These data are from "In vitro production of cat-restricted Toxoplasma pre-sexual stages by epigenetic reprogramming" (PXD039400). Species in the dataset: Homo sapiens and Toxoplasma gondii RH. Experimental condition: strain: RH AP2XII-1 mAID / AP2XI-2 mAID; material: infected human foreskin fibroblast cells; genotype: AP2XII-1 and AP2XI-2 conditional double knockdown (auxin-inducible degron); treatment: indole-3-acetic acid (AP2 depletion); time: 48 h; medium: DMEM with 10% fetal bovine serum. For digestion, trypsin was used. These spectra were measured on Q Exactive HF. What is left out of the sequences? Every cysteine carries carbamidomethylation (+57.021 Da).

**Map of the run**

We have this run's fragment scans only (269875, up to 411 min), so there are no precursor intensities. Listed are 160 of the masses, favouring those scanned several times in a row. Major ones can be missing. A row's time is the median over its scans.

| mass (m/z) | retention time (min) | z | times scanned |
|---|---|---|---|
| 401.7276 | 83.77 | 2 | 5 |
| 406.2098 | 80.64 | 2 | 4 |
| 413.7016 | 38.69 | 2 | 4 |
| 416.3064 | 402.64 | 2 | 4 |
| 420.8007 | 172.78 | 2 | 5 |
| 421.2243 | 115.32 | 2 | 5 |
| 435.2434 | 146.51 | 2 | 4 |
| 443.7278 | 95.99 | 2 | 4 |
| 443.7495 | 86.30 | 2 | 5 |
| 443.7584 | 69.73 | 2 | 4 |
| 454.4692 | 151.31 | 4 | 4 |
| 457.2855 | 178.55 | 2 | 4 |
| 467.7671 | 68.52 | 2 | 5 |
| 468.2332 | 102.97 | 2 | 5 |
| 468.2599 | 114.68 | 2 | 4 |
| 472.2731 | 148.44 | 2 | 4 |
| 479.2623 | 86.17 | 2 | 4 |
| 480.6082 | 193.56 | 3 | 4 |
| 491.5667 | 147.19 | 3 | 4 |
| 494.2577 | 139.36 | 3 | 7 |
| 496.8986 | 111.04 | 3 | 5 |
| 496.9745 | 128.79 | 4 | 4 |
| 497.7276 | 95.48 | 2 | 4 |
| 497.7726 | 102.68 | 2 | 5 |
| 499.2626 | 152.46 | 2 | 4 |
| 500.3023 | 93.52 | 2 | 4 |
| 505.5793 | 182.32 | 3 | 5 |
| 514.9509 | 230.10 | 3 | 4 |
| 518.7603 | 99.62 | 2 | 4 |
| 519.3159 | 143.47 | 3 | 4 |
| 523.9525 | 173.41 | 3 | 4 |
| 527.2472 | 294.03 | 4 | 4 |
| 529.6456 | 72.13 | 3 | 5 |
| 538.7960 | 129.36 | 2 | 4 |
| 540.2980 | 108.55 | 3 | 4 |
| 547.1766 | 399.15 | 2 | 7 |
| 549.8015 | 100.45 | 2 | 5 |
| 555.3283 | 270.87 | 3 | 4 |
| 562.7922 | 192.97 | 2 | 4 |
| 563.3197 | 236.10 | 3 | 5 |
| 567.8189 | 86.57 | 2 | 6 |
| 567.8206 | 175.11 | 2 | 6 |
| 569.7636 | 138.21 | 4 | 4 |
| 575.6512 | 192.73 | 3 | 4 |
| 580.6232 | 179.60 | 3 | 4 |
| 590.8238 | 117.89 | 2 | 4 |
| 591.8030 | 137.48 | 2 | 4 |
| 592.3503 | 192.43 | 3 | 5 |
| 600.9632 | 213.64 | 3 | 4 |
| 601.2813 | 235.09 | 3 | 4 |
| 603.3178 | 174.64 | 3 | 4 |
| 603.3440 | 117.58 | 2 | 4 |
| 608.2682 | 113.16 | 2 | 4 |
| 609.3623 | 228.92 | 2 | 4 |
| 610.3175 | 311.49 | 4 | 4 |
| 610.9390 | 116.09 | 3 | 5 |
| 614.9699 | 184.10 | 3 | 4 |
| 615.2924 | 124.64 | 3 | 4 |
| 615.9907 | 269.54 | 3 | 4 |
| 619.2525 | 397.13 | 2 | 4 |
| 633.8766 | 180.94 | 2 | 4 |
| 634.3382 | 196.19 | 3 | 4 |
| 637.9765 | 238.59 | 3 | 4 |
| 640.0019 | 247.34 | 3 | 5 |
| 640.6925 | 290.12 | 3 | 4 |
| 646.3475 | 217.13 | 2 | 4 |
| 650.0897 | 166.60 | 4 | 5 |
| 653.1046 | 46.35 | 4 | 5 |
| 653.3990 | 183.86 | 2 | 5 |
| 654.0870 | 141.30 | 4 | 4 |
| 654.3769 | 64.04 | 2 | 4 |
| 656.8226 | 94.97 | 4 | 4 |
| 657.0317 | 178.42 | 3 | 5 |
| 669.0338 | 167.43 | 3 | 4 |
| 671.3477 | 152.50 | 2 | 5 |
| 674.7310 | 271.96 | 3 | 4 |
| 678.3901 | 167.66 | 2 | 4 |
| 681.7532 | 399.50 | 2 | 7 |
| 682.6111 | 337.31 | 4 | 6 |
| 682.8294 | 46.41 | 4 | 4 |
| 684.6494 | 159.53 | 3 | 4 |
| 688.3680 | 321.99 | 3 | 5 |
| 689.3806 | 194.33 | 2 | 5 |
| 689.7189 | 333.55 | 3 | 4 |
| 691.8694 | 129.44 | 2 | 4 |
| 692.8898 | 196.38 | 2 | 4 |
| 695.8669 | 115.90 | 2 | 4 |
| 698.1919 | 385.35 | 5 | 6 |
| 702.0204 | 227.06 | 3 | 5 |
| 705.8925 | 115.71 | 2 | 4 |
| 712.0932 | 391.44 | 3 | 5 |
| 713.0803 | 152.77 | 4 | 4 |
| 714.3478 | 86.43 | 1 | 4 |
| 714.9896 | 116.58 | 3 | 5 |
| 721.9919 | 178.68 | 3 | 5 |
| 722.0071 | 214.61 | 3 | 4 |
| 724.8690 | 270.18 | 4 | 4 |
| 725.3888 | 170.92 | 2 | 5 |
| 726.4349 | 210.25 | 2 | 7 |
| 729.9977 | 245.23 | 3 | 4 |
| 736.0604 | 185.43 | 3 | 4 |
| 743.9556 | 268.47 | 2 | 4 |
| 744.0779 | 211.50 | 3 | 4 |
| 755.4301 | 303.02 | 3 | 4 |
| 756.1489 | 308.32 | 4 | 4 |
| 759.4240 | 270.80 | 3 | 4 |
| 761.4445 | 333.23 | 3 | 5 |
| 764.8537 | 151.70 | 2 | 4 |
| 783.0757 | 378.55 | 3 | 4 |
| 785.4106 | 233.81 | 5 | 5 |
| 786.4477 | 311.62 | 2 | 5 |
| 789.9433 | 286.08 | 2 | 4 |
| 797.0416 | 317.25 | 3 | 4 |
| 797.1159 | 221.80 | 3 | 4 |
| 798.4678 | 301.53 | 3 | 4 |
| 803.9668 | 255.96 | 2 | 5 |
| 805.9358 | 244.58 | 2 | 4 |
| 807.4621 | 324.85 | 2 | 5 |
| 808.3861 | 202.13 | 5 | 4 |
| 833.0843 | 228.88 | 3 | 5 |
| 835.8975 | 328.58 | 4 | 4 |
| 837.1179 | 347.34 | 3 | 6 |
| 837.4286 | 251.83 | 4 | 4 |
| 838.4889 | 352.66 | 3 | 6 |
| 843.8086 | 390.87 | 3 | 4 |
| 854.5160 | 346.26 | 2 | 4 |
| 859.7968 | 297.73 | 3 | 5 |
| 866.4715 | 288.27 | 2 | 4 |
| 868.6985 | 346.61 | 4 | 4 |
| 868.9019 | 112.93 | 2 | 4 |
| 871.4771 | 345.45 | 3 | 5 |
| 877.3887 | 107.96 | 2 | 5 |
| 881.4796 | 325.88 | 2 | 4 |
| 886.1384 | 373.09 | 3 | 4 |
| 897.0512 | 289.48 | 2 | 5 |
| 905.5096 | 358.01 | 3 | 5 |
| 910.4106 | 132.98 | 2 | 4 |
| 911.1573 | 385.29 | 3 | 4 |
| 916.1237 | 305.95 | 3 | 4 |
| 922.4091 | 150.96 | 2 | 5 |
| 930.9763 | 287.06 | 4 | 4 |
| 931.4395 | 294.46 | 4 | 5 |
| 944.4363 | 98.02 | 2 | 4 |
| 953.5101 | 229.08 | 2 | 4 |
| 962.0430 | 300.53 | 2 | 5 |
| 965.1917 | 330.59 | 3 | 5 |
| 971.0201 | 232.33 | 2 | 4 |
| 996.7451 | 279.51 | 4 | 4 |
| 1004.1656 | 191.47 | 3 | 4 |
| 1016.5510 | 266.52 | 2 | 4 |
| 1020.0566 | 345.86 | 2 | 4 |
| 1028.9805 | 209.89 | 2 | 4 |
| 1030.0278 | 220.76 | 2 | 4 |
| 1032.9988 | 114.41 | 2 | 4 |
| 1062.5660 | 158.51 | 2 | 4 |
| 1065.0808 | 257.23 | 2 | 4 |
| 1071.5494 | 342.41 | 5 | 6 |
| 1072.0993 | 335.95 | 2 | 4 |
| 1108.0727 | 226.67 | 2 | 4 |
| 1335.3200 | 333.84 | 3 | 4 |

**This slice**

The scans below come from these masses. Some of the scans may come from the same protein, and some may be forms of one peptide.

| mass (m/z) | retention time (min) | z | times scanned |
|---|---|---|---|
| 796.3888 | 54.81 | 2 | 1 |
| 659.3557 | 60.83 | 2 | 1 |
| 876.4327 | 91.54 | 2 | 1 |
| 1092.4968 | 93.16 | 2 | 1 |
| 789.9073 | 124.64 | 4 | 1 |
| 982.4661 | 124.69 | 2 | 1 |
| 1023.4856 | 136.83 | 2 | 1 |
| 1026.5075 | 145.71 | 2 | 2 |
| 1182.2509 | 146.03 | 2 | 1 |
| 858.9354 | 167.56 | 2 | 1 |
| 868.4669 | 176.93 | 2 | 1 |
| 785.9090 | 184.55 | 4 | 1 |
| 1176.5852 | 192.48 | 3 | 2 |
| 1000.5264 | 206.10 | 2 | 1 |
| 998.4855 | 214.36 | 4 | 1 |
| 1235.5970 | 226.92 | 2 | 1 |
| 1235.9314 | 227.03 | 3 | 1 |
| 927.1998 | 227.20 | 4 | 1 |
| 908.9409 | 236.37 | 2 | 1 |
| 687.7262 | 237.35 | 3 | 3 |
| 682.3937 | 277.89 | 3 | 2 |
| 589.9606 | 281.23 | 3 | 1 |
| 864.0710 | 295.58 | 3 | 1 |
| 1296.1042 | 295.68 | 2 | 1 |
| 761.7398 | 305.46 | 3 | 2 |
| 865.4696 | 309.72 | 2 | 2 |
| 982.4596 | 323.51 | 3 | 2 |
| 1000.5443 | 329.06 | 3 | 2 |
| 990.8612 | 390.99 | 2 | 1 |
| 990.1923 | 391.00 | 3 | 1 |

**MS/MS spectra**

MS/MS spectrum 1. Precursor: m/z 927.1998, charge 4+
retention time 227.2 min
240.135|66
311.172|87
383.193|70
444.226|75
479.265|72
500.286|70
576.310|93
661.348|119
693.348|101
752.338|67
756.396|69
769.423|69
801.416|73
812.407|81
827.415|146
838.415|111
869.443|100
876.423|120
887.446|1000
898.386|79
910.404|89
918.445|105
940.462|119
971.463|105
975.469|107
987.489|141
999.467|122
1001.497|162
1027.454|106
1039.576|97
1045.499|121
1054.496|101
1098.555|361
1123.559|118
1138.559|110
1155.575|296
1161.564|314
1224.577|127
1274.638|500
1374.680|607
Proposed peptides:
* VDPAPAAAPESEYEYLLHLPEQEGPNPENATDLK selected as M+1: low
Peaks accounted for: {"661.348": "y6+", "887.446": "y8+ +PE", "444.226": "y8++", "1001.497": "y9+ +N", "1098.555": "y10+ +P", "1155.575": "y11+ +G", "876.423": "y16++", "383.193": "b4+", "693.348": "b8+", "869.443": "y8-H2O+", "1138.559": "y11-NH3+", "240.135": "int APA", "311.172": "int APAA"}

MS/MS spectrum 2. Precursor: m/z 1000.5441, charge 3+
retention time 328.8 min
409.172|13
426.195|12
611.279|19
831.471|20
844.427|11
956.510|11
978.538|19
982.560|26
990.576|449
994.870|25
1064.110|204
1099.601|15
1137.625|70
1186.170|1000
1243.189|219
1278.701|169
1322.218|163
Proposed peptides:
* QDLSANPFFPSQRPLPLLFGSAVQTLR: high
Peaks accounted for: {"831.471": "y8+", "978.538": "y9+ +F", "990.576": "y18++", "1064.110": "y19++ +F", "1186.170": "y21++ +PF", "1243.189": "y22++ +N", "1278.701": "y23++ +A", "1322.218": "y24++ +S", "426.195": "b4-H2O+", "611.279": "b6-H2O+", "994.870": "precursor-NH3+++"}

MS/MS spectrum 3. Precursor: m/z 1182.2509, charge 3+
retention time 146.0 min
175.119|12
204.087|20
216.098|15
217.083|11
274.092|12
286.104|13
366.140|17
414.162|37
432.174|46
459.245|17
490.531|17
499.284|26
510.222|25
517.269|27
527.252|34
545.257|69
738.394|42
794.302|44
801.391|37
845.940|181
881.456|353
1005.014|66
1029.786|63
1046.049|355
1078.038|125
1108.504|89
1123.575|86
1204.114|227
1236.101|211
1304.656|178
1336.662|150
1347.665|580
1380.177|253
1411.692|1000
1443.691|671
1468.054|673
Proposed peptides:
* DTSQLLGASSLSNDM[Oxidation]FVASQRPPQGPGAGNLGAGAR selected as M+1: high
Peaks accounted for: {"175.119": "y1+ +R", "738.394": "y16++", "845.940": "y18++ +SQ", "881.456": "y19++ +A", "1078.038": "y22++ +M[Oxidation]FV", "1236.101": "y25++ +SND", "217.083": "b2+ +DT", "432.174": "b4+ +SQ", "545.257": "b5+ +L", "1443.691": "b29++", "1046.049": "y22-CH4SO++", "286.104": "b3-H2O+", "414.162": "b4-H2O+", "527.252": "b5-H2O+", "216.098": "int GAS"}

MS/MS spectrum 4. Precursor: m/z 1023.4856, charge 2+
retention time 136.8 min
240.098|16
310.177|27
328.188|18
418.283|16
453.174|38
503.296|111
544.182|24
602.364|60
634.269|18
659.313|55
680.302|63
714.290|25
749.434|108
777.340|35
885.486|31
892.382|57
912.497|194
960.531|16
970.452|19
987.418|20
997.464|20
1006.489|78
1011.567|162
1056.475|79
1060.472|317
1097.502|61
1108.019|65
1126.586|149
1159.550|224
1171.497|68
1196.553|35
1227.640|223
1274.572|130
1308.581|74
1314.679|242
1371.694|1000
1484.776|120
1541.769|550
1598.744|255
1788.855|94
Proposed peptides:
* EQSCGLGSTDVYFVTVQR: very high
Peaks accounted for: {"503.296": "y4+", "602.364": "y5+ +V", "749.434": "y6+ +F", "912.497": "y7+ +Y", "1011.567": "y8+ +V", "1126.586": "y9+ +D", "1227.640": "y10+ +T", "1314.679": "y11+ +S", "1371.694": "y12+ +G", "1484.776": "y13+ +L", "1788.855": "y16+ +SCG", "240.098": "b2-H2O+", "544.182": "b5-H2O+", "714.290": "b7-H2O+"}

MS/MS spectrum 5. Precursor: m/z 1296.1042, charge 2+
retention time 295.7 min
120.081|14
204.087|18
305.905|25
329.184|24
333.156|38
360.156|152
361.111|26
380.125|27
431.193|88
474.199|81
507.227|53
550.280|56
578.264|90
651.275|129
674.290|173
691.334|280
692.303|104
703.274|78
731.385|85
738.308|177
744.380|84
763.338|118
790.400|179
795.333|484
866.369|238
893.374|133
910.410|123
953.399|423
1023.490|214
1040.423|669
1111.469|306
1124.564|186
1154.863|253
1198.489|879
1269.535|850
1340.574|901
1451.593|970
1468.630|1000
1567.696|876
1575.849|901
Proposed peptides:
* AFNPFDAFLVQAASASSAGSGSCEAK selected as M+1: very high
Peaks accounted for: {"507.227": "y4+", "651.275": "y6+ +GS", "738.308": "y7+ +S", "795.333": "y8+ +G", "866.369": "y9+ +A", "953.399": "y10+ +S", "1040.423": "y11+ +S", "1111.469": "y12+ +A", "1198.489": "y13+ +S", "1269.535": "y14+ +A", "1340.574": "y15+ +A", "1468.630": "y16+ +Q", "1567.696": "y17+ +V", "333.156": "b3+ +AFN", "692.303": "b6+ +PFD", "763.338": "b7+ +A", "910.410": "b8+ +F", "1023.490": "b9+ +L", "329.184": "y3-H2O+", "1451.593": "y16-NH3+", "674.290": "b6-H2O+", "893.374": "b8-NH3+", "360.156": "int PFD", "431.193": "int PFDA", "474.199": "int NPFD", "578.264": "int PFDAF", "120.081": "imm(F)"}

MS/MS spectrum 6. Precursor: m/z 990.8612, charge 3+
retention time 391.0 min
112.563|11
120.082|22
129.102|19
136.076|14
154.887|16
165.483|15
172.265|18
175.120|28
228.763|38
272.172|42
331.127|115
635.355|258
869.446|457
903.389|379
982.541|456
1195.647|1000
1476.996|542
Proposed peptides:
* DTQGEELLSTLTAITSLNVLYATVYPR selected as M+2: low
Peaks accounted for: {"175.120": "y1+ +R", "272.172": "y2+ +P", "635.355": "y5+ +TVY", "869.446": "y7+ +YA", "982.541": "y8+ +L", "1195.647": "y10+ +NV", "136.076": "imm(Y)"}

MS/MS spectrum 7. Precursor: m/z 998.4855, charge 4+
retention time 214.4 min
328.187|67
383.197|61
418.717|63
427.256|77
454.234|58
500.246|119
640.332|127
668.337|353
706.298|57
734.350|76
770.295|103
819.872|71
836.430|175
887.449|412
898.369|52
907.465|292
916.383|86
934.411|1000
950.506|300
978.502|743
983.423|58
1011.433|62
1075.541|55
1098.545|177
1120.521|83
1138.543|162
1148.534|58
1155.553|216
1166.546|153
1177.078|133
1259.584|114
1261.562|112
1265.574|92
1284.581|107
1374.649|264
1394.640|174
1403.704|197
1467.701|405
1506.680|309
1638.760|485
Proposed peptides:
* ERVDPAPAAAPESEYEYLLHLPEQEGPNPENATDLK selected as M+1: high
Peaks accounted for: {"887.449": "y8+", "1098.545": "y10+ +PN", "1155.553": "y11+ +G", "1638.760": "y15+", "819.872": "y15++", "500.246": "b4+", "668.337": "b6+ +PA", "383.197": "b7++ +P", "836.430": "b8+ +A", "418.717": "b8++", "907.465": "b9+ +A", "454.234": "b9++", "978.502": "b10+ +A", "1075.541": "b11+ +P", "1148.534": "b31+++", "1138.543": "y11-NH3+", "1394.640": "y13-H2O+", "950.506": "a10+"}

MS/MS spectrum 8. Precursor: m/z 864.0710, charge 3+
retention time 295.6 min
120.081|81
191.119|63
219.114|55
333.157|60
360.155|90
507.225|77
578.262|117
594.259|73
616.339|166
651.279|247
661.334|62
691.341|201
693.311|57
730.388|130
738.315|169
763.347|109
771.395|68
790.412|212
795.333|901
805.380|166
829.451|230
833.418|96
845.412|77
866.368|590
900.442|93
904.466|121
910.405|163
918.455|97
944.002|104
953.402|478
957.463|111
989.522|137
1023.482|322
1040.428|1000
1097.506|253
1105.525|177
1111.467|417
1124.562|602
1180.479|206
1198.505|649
Proposed peptides:
* AFNPFDAFLVQAASASSAGSGSCEAK: very high
Peaks accounted for: {"507.225": "y4+", "594.259": "y5+ +S", "651.279": "y6+ +G", "738.315": "y7+ +S", "795.333": "y8+ +G", "866.368": "y9+ +A", "953.402": "y10+ +S", "1040.428": "y11+ +S", "1111.467": "y12+ +A", "1198.505": "y13+ +S", "219.114": "b2+ +AF", "333.157": "b3+ +N", "763.347": "b7+", "910.405": "b8+ +F", "1023.482": "b9+ +L", "1180.479": "y13-H2O+", "1105.525": "b10-NH3+", "191.119": "a2+", "360.155": "int PFD", "578.262": "int PFDAF", "120.081": "imm(F)"}

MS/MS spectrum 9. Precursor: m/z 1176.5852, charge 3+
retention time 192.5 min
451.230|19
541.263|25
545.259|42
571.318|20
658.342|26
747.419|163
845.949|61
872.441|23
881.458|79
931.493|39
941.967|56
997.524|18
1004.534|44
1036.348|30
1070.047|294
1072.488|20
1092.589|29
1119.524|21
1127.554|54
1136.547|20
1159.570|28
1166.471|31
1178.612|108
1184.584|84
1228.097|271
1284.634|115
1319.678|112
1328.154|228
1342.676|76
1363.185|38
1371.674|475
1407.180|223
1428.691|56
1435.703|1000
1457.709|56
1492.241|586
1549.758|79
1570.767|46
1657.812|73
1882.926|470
Proposed peptides:
* DTSQLLGASSLSNDMFVASQRPPQGPGAGNLGAGAR: high
Peaks accounted for: {"997.524": "y12+", "1319.678": "y15+ +PPQ", "845.949": "y18++ +SQR", "881.458": "y19++ +A", "1004.534": "y21++ +FV", "1070.047": "y22++ +M", "1127.554": "y23++ +D", "1184.584": "y24++ +N", "1228.097": "y25++ +S", "1284.634": "y26++ +L", "1328.154": "y27++ +S", "1492.241": "y31++", "545.259": "b5+", "658.342": "b6+ +L", "1371.674": "b27++", "1407.180": "b28++ +A", "1435.703": "b29++ +G", "872.441": "y19-H2O++"}

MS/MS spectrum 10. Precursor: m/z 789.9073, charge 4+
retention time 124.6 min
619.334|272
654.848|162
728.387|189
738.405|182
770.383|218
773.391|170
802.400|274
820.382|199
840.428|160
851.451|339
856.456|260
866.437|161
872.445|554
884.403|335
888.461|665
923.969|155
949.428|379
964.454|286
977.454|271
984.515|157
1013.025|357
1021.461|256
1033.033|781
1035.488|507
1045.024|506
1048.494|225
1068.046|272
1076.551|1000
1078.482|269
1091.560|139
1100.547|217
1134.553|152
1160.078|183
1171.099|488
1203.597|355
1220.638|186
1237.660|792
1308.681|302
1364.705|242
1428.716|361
Proposed peptides:
* GASGGLVPLSTQGGQAPHLGSGAASM[Oxidation]LHQLQGR: high
Peaks accounted for: {"738.405": "y6+", "1428.716": "y14+", "888.461": "y17++ +PHL", "923.969": "y18++ +A", "1045.024": "y21++ +GGQ", "773.391": "y23+++ +TQ", "802.400": "y24+++ +S", "872.445": "y26+++ +PL", "1013.025": "y21-CH4SO++", "1100.547": "y22-NH3++", "1364.705": "b16-NH3+", "856.456": "b19-NH3++"}

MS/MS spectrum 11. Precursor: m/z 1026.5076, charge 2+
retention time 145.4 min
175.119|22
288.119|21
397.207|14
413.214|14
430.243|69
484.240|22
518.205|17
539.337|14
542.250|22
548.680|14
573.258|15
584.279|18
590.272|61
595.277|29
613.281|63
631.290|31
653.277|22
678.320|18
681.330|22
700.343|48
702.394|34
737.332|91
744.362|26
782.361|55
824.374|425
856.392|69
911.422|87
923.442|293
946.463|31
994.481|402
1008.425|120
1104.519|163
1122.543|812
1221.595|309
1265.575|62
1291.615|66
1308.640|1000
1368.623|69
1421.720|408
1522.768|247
Proposed peptides:
* LSEAETLSVQAVSFCPASR: very high
Peaks accounted for: {"175.119": "y1+ +R", "430.243": "y4+ +PAS", "590.272": "y5+ +C", "737.332": "y6+ +F", "824.374": "y7+ +S", "923.442": "y8+ +V", "994.481": "y9+ +A", "1122.543": "y10+ +Q", "1221.595": "y11+ +V", "1308.640": "y12+ +S", "1421.720": "y13+ +L", "1522.768": "y14+ +T", "631.290": "b6+", "413.214": "y4-NH3+", "1104.519": "y10-H2O+", "1291.615": "y12-NH3+", "613.281": "b6-H2O+", "288.119": "int SEA"}

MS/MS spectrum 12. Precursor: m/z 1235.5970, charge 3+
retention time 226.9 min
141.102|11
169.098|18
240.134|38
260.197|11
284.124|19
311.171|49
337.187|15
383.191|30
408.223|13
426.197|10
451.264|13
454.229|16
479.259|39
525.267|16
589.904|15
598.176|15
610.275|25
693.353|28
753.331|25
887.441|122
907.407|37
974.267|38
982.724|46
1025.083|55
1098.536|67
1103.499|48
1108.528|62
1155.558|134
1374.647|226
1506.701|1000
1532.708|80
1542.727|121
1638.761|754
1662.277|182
Proposed peptides:
* VDPAPAAAPESEYEYLLHLPEQEGPNPENATDLK: low
Peaks accounted for: {"260.197": "y2+ +LK", "887.441": "y8+", "1098.536": "y10+ +PN", "1155.558": "y11+ +G", "1638.761": "y15+", "1506.701": "y26++", "383.191": "b4+", "693.353": "b8+", "141.102": "int PA-CO", "169.098": "int PA", "240.134": "int APA", "284.124": "int DPA", "311.171": "int APAA", "337.187": "int PAPA", "408.223": "int PAPAA", "479.259": "int PAPAAA"}

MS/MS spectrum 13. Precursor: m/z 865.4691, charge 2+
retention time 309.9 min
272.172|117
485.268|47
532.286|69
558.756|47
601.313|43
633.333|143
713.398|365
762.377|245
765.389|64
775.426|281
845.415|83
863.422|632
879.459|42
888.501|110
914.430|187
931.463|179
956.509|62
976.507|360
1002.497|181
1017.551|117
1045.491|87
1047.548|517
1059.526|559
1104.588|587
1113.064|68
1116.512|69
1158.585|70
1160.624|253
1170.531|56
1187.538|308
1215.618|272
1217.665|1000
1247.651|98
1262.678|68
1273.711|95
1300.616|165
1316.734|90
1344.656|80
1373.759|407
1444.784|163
Proposed peptides:
* PSTAGVLSELPWAFVR: very high
Peaks accounted for: {"775.426": "y6+", "888.501": "y7+ +L", "1017.551": "y8+ +E", "1104.588": "y9+ +S", "1217.665": "y10+ +L", "1316.734": "y11+ +V", "1373.759": "y12+ +G", "1444.784": "y13+ +A", "601.313": "int PWAFV"}

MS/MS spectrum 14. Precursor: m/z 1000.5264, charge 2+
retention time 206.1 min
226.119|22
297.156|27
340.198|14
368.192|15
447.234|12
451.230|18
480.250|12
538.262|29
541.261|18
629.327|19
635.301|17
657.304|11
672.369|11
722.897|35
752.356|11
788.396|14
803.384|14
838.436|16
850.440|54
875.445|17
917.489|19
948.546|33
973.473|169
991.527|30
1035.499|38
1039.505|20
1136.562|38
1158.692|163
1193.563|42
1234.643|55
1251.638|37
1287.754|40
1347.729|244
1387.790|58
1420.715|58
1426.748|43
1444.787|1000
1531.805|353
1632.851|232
Proposed peptides:
* PGAAATSPPSSLLSSSLFGPR: high
Peaks accounted for: {"850.440": "y8+", "1347.729": "y13+", "1444.787": "y14+ +P", "722.897": "y14++", "1531.805": "y15+ +S", "1632.851": "y16+ +T", "226.119": "b3+ +PGA", "297.156": "b4+ +A", "368.192": "b5+ +A", "1426.748": "y14-H2O+", "451.230": "b6-H2O+", "538.262": "b7-H2O+", "340.198": "a5+", "991.527": "precursor-H2O++"}

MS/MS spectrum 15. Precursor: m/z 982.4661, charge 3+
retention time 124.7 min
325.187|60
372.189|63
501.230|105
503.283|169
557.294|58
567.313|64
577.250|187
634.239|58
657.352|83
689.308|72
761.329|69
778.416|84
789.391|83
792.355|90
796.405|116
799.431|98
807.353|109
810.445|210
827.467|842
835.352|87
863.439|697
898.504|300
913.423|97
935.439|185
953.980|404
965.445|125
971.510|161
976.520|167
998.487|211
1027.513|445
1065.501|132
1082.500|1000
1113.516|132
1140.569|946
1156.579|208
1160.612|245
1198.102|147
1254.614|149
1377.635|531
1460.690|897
Proposed peptides:
* SSCVDNPEFPVDRGEPGQTAELLPDGR selected as M+3: high
Peaks accounted for: {"557.294": "y5+", "799.431": "y7+ +EL", "971.510": "y9+ +TA", "1156.579": "y11+ +GQ", "953.980": "y18++", "1027.513": "y19++ +F", "1140.569": "y21++ +PE", "789.391": "y15-H2O++"}

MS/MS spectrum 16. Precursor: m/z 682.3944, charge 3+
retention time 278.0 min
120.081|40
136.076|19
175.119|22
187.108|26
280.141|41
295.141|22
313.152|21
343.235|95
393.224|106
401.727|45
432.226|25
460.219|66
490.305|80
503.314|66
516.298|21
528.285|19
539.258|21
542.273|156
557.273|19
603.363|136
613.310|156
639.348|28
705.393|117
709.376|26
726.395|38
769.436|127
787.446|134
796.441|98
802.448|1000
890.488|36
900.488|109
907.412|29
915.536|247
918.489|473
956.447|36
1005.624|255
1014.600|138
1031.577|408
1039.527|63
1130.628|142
Proposed peptides:
* AAHLPLPSMLVLPSQFPVK: very high
Peaks accounted for: {"343.235": "y3+ +PVK", "490.305": "y4+ +F", "705.393": "y6+ +SQ", "802.448": "y7+ +P", "401.727": "y7++", "915.536": "y8+ +L", "1014.600": "y9+ +V", "280.141": "b3+ +AAH", "393.224": "b4+ +L", "603.363": "b6+ +PL", "787.446": "b8+ +PS", "918.489": "b9+ +M", "1031.577": "b10+ +L", "516.298": "b10++", "1130.628": "b11+ +V", "900.488": "b17++", "769.436": "b8-H2O+", "890.488": "a9+", "295.141": "int PSQ-H2O", "313.152": "int PSQ", "460.219": "int PSQF", "528.285": "int PSMLV", "557.273": "int PSQFP", "120.081": "imm(F)"}

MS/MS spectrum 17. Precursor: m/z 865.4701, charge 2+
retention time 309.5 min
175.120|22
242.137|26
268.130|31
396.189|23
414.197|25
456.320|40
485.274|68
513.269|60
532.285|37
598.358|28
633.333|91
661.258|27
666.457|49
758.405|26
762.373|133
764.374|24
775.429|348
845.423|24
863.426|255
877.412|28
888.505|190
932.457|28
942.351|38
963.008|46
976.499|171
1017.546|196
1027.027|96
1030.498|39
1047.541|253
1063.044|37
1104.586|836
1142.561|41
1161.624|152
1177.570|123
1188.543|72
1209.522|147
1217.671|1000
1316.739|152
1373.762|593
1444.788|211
The same precursor as scan 13 and at about the same time. The peaks in common include scan 13's y6+, y7+, y8+, y9+, y10+, y11+, y12+ and y13+.
Proposed peptides:
* PSTAGVLSELPWAFVR: very high
Peaks accounted for: {"175.120": "y1+ +R", "775.429": "y6+", "888.505": "y7+ +L", "1017.546": "y8+ +E", "1104.586": "y9+ +S", "1217.671": "y10+ +L", "1316.739": "y11+ +V", "1373.762": "y12+ +G", "1444.788": "y13+ +A", "414.197": "b5+", "513.269": "b6+ +V", "758.405": "y6-NH3+", "268.130": "b3-H2O+", "396.189": "b5-H2O+", "485.274": "a6+"}

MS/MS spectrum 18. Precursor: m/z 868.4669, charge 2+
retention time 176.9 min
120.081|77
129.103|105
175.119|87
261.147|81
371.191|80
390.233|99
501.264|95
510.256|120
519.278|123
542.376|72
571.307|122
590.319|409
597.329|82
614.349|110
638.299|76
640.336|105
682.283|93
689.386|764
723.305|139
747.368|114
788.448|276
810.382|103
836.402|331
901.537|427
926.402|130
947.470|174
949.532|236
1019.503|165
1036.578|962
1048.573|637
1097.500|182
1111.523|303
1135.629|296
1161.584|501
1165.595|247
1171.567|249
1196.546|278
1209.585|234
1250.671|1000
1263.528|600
Proposed peptides:
* TEAALDVSTYNVALLR: high
Peaks accounted for: {"175.119": "y1+ +R", "949.532": "y8+", "1036.578": "y9+ +S", "1135.629": "y10+ +V", "1250.671": "y11+ +D", "371.191": "int AALD"}

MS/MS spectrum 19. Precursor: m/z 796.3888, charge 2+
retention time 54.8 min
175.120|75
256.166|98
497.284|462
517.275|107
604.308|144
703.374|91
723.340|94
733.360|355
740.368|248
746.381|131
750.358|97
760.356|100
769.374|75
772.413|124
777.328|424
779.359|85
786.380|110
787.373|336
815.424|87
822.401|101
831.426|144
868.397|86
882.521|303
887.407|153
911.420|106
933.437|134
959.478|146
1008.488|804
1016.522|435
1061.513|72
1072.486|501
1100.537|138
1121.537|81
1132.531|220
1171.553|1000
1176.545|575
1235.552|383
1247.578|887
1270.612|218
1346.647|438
Proposed peptides:
* FPVACGQQVSPASSR selected as M+1: very high
Peaks accounted for: {"175.120": "y1+ +R", "517.275": "y5+", "604.308": "y6+ +S", "703.374": "y7+ +V", "831.426": "y8+ +Q", "959.478": "y9+ +Q", "1016.522": "y10+ +G", "1176.545": "y11+ +C", "1247.578": "y12+ +A", "1346.647": "y13+ +V", "760.356": "b7+", "1171.553": "b11+", "787.373": "precursor-NH3++"}

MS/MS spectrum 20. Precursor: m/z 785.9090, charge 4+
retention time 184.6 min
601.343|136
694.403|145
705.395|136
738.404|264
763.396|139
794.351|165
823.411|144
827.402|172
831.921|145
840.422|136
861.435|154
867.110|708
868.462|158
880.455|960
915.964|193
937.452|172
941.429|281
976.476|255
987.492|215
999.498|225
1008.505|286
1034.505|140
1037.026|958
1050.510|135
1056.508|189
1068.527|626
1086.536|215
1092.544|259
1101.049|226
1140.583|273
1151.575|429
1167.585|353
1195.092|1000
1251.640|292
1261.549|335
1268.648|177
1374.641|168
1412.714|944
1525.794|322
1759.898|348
Compared with scan 10, the neutral mass is about 15.99 Da lighter. Recurring here: that scan's y6+. Moved by the same mass, divided by the ion's charge: that scan's y14+ to 1412.714, y17++ to 880.455, y18++ to 915.964, y21++ to 1037.026, y26+++ to 867.110.
Proposed peptides:
* GASGGLVPLSTQGGQAPHLGSGAASMLHQLQGR: very high
Peaks accounted for: {"601.343": "y5+", "738.404": "y6+ +H", "1140.583": "y10+", "1268.648": "y12+ +GA", "1412.714": "y14+ +GS", "1525.794": "y15+ +L", "763.396": "y15++", "831.921": "y16++ +H", "1759.898": "y17+ +P", "880.455": "y17++", "915.964": "y18++ +A", "1008.505": "y20++ +GQ", "1037.026": "y21++ +G", "1101.049": "y22++ +Q", "1151.575": "y23++ +T", "1195.092": "y24++ +S", "1251.640": "y25++ +L", "867.110": "y26+++ +P", "823.411": "y16-NH3++", "999.498": "y20-H2O++", "1092.544": "y22-NH3++"}

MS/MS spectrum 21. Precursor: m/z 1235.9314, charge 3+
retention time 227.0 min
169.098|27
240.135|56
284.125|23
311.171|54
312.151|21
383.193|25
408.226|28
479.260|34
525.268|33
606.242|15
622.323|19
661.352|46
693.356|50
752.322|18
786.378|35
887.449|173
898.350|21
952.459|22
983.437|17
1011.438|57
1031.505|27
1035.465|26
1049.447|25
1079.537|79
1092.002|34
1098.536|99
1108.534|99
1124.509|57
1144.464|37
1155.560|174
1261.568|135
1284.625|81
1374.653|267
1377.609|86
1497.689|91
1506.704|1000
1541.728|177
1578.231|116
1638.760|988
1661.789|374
Proposed peptides:
* VDPAPAAAPESEYEYLLHLPEQEGPNPENATDLK selected as M+1: high
Peaks accounted for: {"661.352": "y6+", "887.449": "y8+ +PE", "1098.536": "y10+ +PN", "1155.560": "y11+ +G", "1284.625": "y12+ +E", "1541.728": "y14+ +EQ", "1638.760": "y15+ +P", "1506.704": "y26++", "1661.789": "y30++", "312.151": "b3+ +VDP", "383.193": "b4+ +A", "622.323": "b7+ +PAA", "693.356": "b8+ +A", "1497.689": "y26-H2O++", "169.098": "int PA", "240.135": "int APA", "284.125": "int DPA", "311.171": "int APAA", "408.226": "int PAPAA", "479.260": "int PAPAAA", "606.242": "int PESEY"}

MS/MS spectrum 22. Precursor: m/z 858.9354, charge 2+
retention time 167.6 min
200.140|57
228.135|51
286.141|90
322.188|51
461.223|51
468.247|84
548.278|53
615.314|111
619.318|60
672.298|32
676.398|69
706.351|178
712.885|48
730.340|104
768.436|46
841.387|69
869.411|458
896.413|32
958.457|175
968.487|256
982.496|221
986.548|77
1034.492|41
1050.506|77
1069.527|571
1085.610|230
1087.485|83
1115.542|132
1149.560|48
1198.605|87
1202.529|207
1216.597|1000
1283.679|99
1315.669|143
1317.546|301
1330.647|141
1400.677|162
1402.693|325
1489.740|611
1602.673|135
Proposed peptides:
* NISSVFSLYSASGTGAR: very high
Peaks accounted for: {"548.278": "y6+", "619.318": "y7+ +A", "706.351": "y8+ +S", "869.411": "y9+ +Y", "982.496": "y10+ +L", "1069.527": "y11+ +S", "1216.597": "y12+ +F", "1315.669": "y13+ +V", "1402.693": "y14+ +S", "1489.740": "y15+ +S", "228.135": "b2+ +NI", "1198.605": "y12-H2O+", "200.140": "a2+"}
Likely interfering peptide: IGDLDDEVEDFSFSK (2+, m/z 858.39): b3+ 286.141, y4+ 468.247, y5+ 615.314, y6+ 730.340, y8+ 958.457, y10+ 1202.529, y11+ 1317.546, y14+ 1602.673

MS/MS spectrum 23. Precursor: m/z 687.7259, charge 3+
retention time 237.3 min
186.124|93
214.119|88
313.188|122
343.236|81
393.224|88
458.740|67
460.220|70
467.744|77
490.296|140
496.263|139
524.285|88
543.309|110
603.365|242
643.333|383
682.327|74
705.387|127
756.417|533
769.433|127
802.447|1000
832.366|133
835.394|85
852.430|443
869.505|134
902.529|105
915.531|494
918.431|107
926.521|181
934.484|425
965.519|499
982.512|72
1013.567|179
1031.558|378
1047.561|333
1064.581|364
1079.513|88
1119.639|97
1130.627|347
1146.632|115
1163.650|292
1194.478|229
Against scan 16, this peptide measures about 15.99 Da heavier. Shared peaks include scan 16's b4+, b6+, y3+, y4+, y6+, y7+ and y8+. Shifted by that mass, divided by the ion's charge: scan 16's b9+ to 934.484, b10+ to 1047.561, b10++ to 524.285, b11+ to 1146.632.
Proposed peptides:
* AAHLPLPSM[Oxidation]LVLPSQFPVK: very high
Peaks accounted for: {"343.236": "y3+ +PVK", "490.296": "y4+ +F", "705.387": "y6+ +SQ", "802.447": "y7+ +P", "915.531": "y8+ +L", "393.224": "b4+", "603.365": "b6+ +PL", "934.484": "b9+ +PSM[Oxidation]", "467.744": "b9++", "1047.561": "b10+ +L", "524.285": "b10++", "1146.632": "b11+ +V", "769.433": "b8-H2O+", "458.740": "b9-H2O++", "460.220": "int PSQF"}

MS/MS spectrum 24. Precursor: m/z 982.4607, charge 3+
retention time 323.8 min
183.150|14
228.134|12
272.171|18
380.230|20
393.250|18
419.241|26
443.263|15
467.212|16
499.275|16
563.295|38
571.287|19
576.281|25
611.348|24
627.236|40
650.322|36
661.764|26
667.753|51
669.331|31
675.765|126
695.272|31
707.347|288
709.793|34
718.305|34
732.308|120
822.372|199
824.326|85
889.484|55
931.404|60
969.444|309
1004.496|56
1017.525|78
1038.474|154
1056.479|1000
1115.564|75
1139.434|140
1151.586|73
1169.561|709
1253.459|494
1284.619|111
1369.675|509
Proposed peptides:
* GEAGEHGGEGEENPLLSLLSFDGSGSFPR: very high
Peaks accounted for: {"272.171": "y2+ +PR", "419.241": "y3+ +F", "563.295": "y5+ +GS", "650.322": "y6+ +S", "707.347": "y7+ +G", "822.372": "y8+ +D", "969.444": "y9+ +F", "1056.479": "y10+ +S", "1169.561": "y11+ +L", "1369.675": "y13+ +SL", "695.272": "b8+", "824.326": "b9+ +E", "1139.434": "b12+ +GEE", "1253.459": "b13+ +N", "627.236": "b13++", "675.765": "b14++ +P", "732.308": "b15++ +L", "1038.474": "y10-H2O+", "576.281": "y11-H2O++"}

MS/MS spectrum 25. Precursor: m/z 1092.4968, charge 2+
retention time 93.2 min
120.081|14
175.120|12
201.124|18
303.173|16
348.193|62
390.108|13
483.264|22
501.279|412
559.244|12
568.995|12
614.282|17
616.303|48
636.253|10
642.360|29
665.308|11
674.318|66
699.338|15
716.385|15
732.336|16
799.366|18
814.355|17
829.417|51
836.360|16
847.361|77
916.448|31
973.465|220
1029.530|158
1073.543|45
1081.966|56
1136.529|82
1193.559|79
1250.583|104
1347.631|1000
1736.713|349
Proposed peptides:
* SLFVN[Deamidated]GGCPGGYGSGGVDPTQR selected as M+1: high
Peaks accounted for: {"175.120": "y1+ +R", "303.173": "y2+ +Q", "501.279": "y4+ +PT", "616.303": "y5+ +D", "829.417": "y8+ +GGV", "916.448": "y9+ +S", "973.465": "y10+ +G", "1136.529": "y11+ +Y", "1193.559": "y12+ +G", "1250.583": "y13+ +G", "1347.631": "y14+ +P", "674.318": "y14++", "1736.713": "y18+", "201.124": "b2+ +SL", "348.193": "b3+ +F", "836.360": "b8+", "483.264": "y4-H2O+", "665.308": "y14-H2O++", "390.108": "int N[Deamidated]GGC", "120.081": "imm(F)"}

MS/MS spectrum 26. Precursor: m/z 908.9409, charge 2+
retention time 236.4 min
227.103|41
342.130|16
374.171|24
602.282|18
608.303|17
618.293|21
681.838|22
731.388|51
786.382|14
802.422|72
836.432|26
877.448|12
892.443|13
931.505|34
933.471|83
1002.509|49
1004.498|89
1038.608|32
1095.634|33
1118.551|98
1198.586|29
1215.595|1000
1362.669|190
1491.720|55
Proposed peptides:
* LDPEFPNAMALWEQR: very high
Peaks accounted for: {"618.293": "y4+", "731.388": "y5+ +L", "802.422": "y6+ +A", "933.471": "y7+ +M", "1004.498": "y8+ +A", "1118.551": "y9+ +N", "1215.595": "y10+ +P", "608.303": "y10++", "1362.669": "y11+ +F", "681.838": "y11++", "1491.720": "y12+ +E", "602.282": "b5+", "1198.586": "y10-NH3+", "786.382": "y13-NH3++", "227.103": "int PE", "342.130": "int DPE", "374.171": "int PEF"}

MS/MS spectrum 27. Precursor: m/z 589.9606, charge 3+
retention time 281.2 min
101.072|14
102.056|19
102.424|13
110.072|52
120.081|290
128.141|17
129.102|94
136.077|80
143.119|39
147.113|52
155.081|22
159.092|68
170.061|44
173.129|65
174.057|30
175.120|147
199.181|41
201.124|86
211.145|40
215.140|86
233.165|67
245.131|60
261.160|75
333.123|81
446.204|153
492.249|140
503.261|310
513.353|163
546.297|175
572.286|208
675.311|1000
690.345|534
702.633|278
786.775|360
Proposed peptides: no peptide assigned

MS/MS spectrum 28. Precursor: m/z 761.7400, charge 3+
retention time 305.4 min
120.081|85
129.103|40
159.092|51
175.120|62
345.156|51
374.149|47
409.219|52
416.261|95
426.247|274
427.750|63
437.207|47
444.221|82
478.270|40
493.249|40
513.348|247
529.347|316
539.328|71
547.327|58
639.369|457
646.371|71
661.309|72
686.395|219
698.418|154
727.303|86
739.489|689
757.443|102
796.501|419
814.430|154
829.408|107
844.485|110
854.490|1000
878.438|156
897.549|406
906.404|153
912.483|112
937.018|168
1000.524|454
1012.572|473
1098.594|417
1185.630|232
Proposed peptides:
* EKGDSLLAWPSPFPAFLPPGR selected as M+1: very high
Peaks accounted for: {"175.120": "y1+ +R", "426.247": "y4+ +PPG", "539.328": "y5+ +L", "686.395": "y6+ +F", "757.443": "y7+ +A", "854.490": "y8+ +P", "427.750": "y8++", "1098.594": "y10+ +PF", "1185.630": "y11+ +S", "814.430": "b8+", "1000.524": "b9+ +W", "409.219": "y4-NH3+", "120.081": "imm(F)", "159.092": "imm(W)"}

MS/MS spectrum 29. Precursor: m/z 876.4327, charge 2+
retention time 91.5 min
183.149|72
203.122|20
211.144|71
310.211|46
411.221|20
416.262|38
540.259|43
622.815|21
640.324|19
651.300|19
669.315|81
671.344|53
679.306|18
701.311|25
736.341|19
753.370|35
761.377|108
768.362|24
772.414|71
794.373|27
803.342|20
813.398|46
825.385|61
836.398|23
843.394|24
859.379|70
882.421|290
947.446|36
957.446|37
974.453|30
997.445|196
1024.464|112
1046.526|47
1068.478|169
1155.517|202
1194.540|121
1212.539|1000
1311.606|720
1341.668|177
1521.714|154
Proposed peptides:
* VMPIVGSADGGVEETYK: very high
Peaks accounted for: {"411.221": "y3+ +TYK", "540.259": "y4+ +E", "669.315": "y5+ +E", "825.385": "y7+ +GV", "882.421": "y8+ +G", "997.445": "y9+ +D", "1068.478": "y10+ +A", "1155.517": "y11+ +S", "1212.539": "y12+ +G", "1311.606": "y13+ +V", "1521.714": "y15+ +PI", "761.377": "y15++", "651.300": "y5-H2O+", "1194.540": "y12-H2O+", "203.122": "a2+", "183.149": "int PI-CO", "211.144": "int PI", "310.211": "int PIV"}

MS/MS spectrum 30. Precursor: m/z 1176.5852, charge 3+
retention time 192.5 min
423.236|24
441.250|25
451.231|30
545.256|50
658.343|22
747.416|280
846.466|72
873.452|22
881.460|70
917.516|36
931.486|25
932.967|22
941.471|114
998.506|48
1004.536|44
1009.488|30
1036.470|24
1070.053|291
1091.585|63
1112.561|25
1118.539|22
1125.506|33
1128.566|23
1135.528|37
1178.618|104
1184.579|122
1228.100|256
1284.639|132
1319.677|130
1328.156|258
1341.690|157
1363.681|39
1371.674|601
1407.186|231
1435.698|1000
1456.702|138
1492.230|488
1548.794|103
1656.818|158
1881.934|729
The same precursor as scan 9 and at about the same time. The peaks in common include scan 9's y19++, y21++, y22++, y24++, y25++, y26++, y27++ and y31++.
Proposed peptides:
* DTSQLLGASSLSNDMFVASQRPPQGPGAGNLGAGAR: high
Peaks accounted for: {"1319.677": "y15+", "881.460": "y19++", "1004.536": "y21++ +FV", "1070.053": "y22++ +M", "1184.579": "y24++ +ND", "1228.100": "y25++ +S", "1284.639": "y26++ +L", "1328.156": "y27++ +S", "1492.230": "y31++", "1548.794": "y32++ +L", "545.256": "b5+", "658.343": "b6+ +L", "1371.674": "b27++", "1407.186": "b28++ +A", "1435.698": "b29++ +G", "1118.539": "y23-H2O++"}

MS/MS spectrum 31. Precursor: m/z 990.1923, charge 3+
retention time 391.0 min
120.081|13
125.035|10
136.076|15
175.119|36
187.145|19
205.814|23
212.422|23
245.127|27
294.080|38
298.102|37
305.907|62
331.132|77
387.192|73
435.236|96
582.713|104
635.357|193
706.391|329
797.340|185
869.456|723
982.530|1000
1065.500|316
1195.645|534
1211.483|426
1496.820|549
Proposed peptides:
* DTQGEELLSTLTAITSLNVLYATVYPR: high
Peaks accounted for: {"175.119": "y1+ +R", "435.236": "y3+ +YP", "635.357": "y5+ +TV", "706.391": "y6+ +A", "869.456": "y7+ +Y", "982.530": "y8+ +L", "1195.645": "y10+ +NV", "1496.820": "y13+ +TSL", "136.076": "imm(Y)"}

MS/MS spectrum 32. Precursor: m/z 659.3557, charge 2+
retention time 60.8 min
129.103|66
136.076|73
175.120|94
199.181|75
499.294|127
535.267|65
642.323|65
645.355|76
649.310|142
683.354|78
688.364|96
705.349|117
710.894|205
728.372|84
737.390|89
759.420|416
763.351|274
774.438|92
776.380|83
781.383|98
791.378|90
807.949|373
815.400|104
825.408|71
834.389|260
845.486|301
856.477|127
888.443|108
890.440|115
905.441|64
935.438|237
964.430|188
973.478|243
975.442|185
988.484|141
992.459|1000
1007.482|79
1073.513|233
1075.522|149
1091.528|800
Proposed peptides:
* LLVGTANNSCLR: very high
Peaks accounted for: {"175.120": "y1+ +R", "535.267": "y4+ +SCL", "649.310": "y5+ +N", "763.351": "y6+ +N", "834.389": "y7+ +A", "935.438": "y8+ +T", "992.459": "y9+ +G", "1091.528": "y10+ +V", "1073.513": "y10-H2O+", "199.181": "a2+"}

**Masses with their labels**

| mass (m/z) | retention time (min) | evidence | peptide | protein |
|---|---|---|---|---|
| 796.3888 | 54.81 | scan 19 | FPVACGQQVSPASSR selected as M+1 | AP2 domain transcription factor AP2XI-5 (A0A125YFX1) |
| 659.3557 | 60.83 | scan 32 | LLVGTANNSCLR | Uncharacterized protein (A0A125YG06) |
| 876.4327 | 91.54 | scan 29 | VMPIVGSADGGVEETYK | Uncharacterized protein (A0A125YG06) |
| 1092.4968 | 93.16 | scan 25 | SLFVN[Deamidated]GGCPGGYGSGGVDPTQR selected as M+1 | AP2 domain transcription factor AP2XI-5 (A0A125YFX1) |
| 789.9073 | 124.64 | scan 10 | GASGGLVPLSTQGGQAPHLGSGAASM[Oxidation]LHQLQGR | AP2 domain transcription factor AP2XI-5 (A0A125YFX1) |
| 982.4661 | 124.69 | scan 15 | SSCVDNPEFPVDRGEPGQTAELLPDGR selected as M+3 | AP2 domain transcription factor AP2XI-5 (A0A125YFX1) |
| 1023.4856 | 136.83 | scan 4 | EQSCGLGSTDVYFVTVQR | Uncharacterized protein (A0A125YG06) |
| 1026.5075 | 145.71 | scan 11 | LSEAETLSVQAVSFCPASR | Uncharacterized protein (A0A125YG06) |
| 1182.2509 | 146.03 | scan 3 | DTSQLLGASSLSNDM[Oxidation]FVASQRPPQGPGAGNLGAGAR selected as M+1 | AP2 domain transcription factor AP2XI-5 (A0A125YFX1) |
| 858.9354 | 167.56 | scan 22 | NISSVFSLYSASGTGAR | Uncharacterized protein (A0A125YG06) |
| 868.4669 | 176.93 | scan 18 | TEAALDVSTYNVALLR | Uncharacterized protein (A0A125YG06) |
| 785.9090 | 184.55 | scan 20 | GASGGLVPLSTQGGQAPHLGSGAASMLHQLQGR | AP2 domain transcription factor AP2XI-5 (A0A125YFX1) |
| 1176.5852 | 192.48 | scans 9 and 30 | DTSQLLGASSLSNDMFVASQRPPQGPGAGNLGAGAR | AP2 domain transcription factor AP2XI-5 (A0A125YFX1) |
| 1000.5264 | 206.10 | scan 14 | PGAAATSPPSSLLSSSLFGPR | AP2 domain transcription factor AP2XI-5 (A0A125YFX1) |
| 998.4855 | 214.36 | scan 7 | ERVDPAPAAAPESEYEYLLHLPEQEGPNPENATDLK selected as M+1 | AP2 domain transcription factor AP2XI-5 (A0A125YFX1) |
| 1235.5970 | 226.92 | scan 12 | VDPAPAAAPESEYEYLLHLPEQEGPNPENATDLK (uncertain) | AP2 domain transcription factor AP2XI-5 (A0A125YFX1), if the peptide is right |
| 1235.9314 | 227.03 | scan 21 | VDPAPAAAPESEYEYLLHLPEQEGPNPENATDLK selected as M+1 | AP2 domain transcription factor AP2XI-5 (A0A125YFX1) |
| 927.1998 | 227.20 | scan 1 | VDPAPAAAPESEYEYLLHLPEQEGPNPENATDLK selected as M+1 (uncertain) | AP2 domain transcription factor AP2XI-5 (A0A125YFX1), if the peptide is right |
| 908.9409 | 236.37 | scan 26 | LDPEFPNAMALWEQR | AP2 domain transcription factor AP2XI-5 (A0A125YFX1) |
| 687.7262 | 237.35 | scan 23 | AAHLPLPSM[Oxidation]LVLPSQFPVK | Uncharacterized protein (A0A125YG06) |
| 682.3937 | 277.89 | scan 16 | AAHLPLPSMLVLPSQFPVK | Uncharacterized protein (A0A125YG06) |
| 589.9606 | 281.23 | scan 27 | unlabelled | - |
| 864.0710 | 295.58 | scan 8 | AFNPFDAFLVQAASASSAGSGSCEAK | Uncharacterized protein (A0A125YG06) |
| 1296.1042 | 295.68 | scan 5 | AFNPFDAFLVQAASASSAGSGSCEAK selected as M+1 | Uncharacterized protein (A0A125YG06) |
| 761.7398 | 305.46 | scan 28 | EKGDSLLAWPSPFPAFLPPGR selected as M+1 | Uncharacterized protein (A0A125YG06) |
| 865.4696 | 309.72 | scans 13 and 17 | PSTAGVLSELPWAFVR | Uncharacterized protein (A0A125YG06) |
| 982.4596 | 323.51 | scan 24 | GEAGEHGGEGEENPLLSLLSFDGSGSFPR | Uncharacterized protein (A0A125YG06) |
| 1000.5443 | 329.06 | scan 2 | QDLSANPFFPSQRPLPLLFGSAVQTLR | Uncharacterized protein (A0A125YG06) |
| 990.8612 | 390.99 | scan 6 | DTQGEELLSTLTAITSLNVLYATVYPR selected as M+2 (uncertain) | Uncharacterized protein (A0A125YG06), if the peptide is right |
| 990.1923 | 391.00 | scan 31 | DTQGEELLSTLTAITSLNVLYATVYPR | Uncharacterized protein (A0A125YG06) |

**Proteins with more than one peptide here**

- Scans 2, 4, 5, 8, 11, 13, 16, 17, 18, 22, 23, 24, 28, 29, 31 and 32: 13 peptides of Uncharacterized protein (BN1205_070140, A0A125YG06, Toxoplasma gondii). These scans cover residues 125-169, 183-203, 222-238, 361-378, 496-514, 598-623, 632-658, 699-710, 719-745, 770-785 and 903-938 of its 1893 residues. Scan 6 may belong here too.
- Scans 3, 7, 9, 10, 14, 15, 19, 20, 21, 25, 26 and 30: 9 peptides of AP2 domain transcription factor AP2XI-5 (TGVEG_216220, A0A125YFX1, Toxoplasma gondii). These scans cover residues 68-94, 219-233, 502-516, 525-546, 617-706 and 741-776 of its 868 residues. Scans 1 and 12 may belong here too.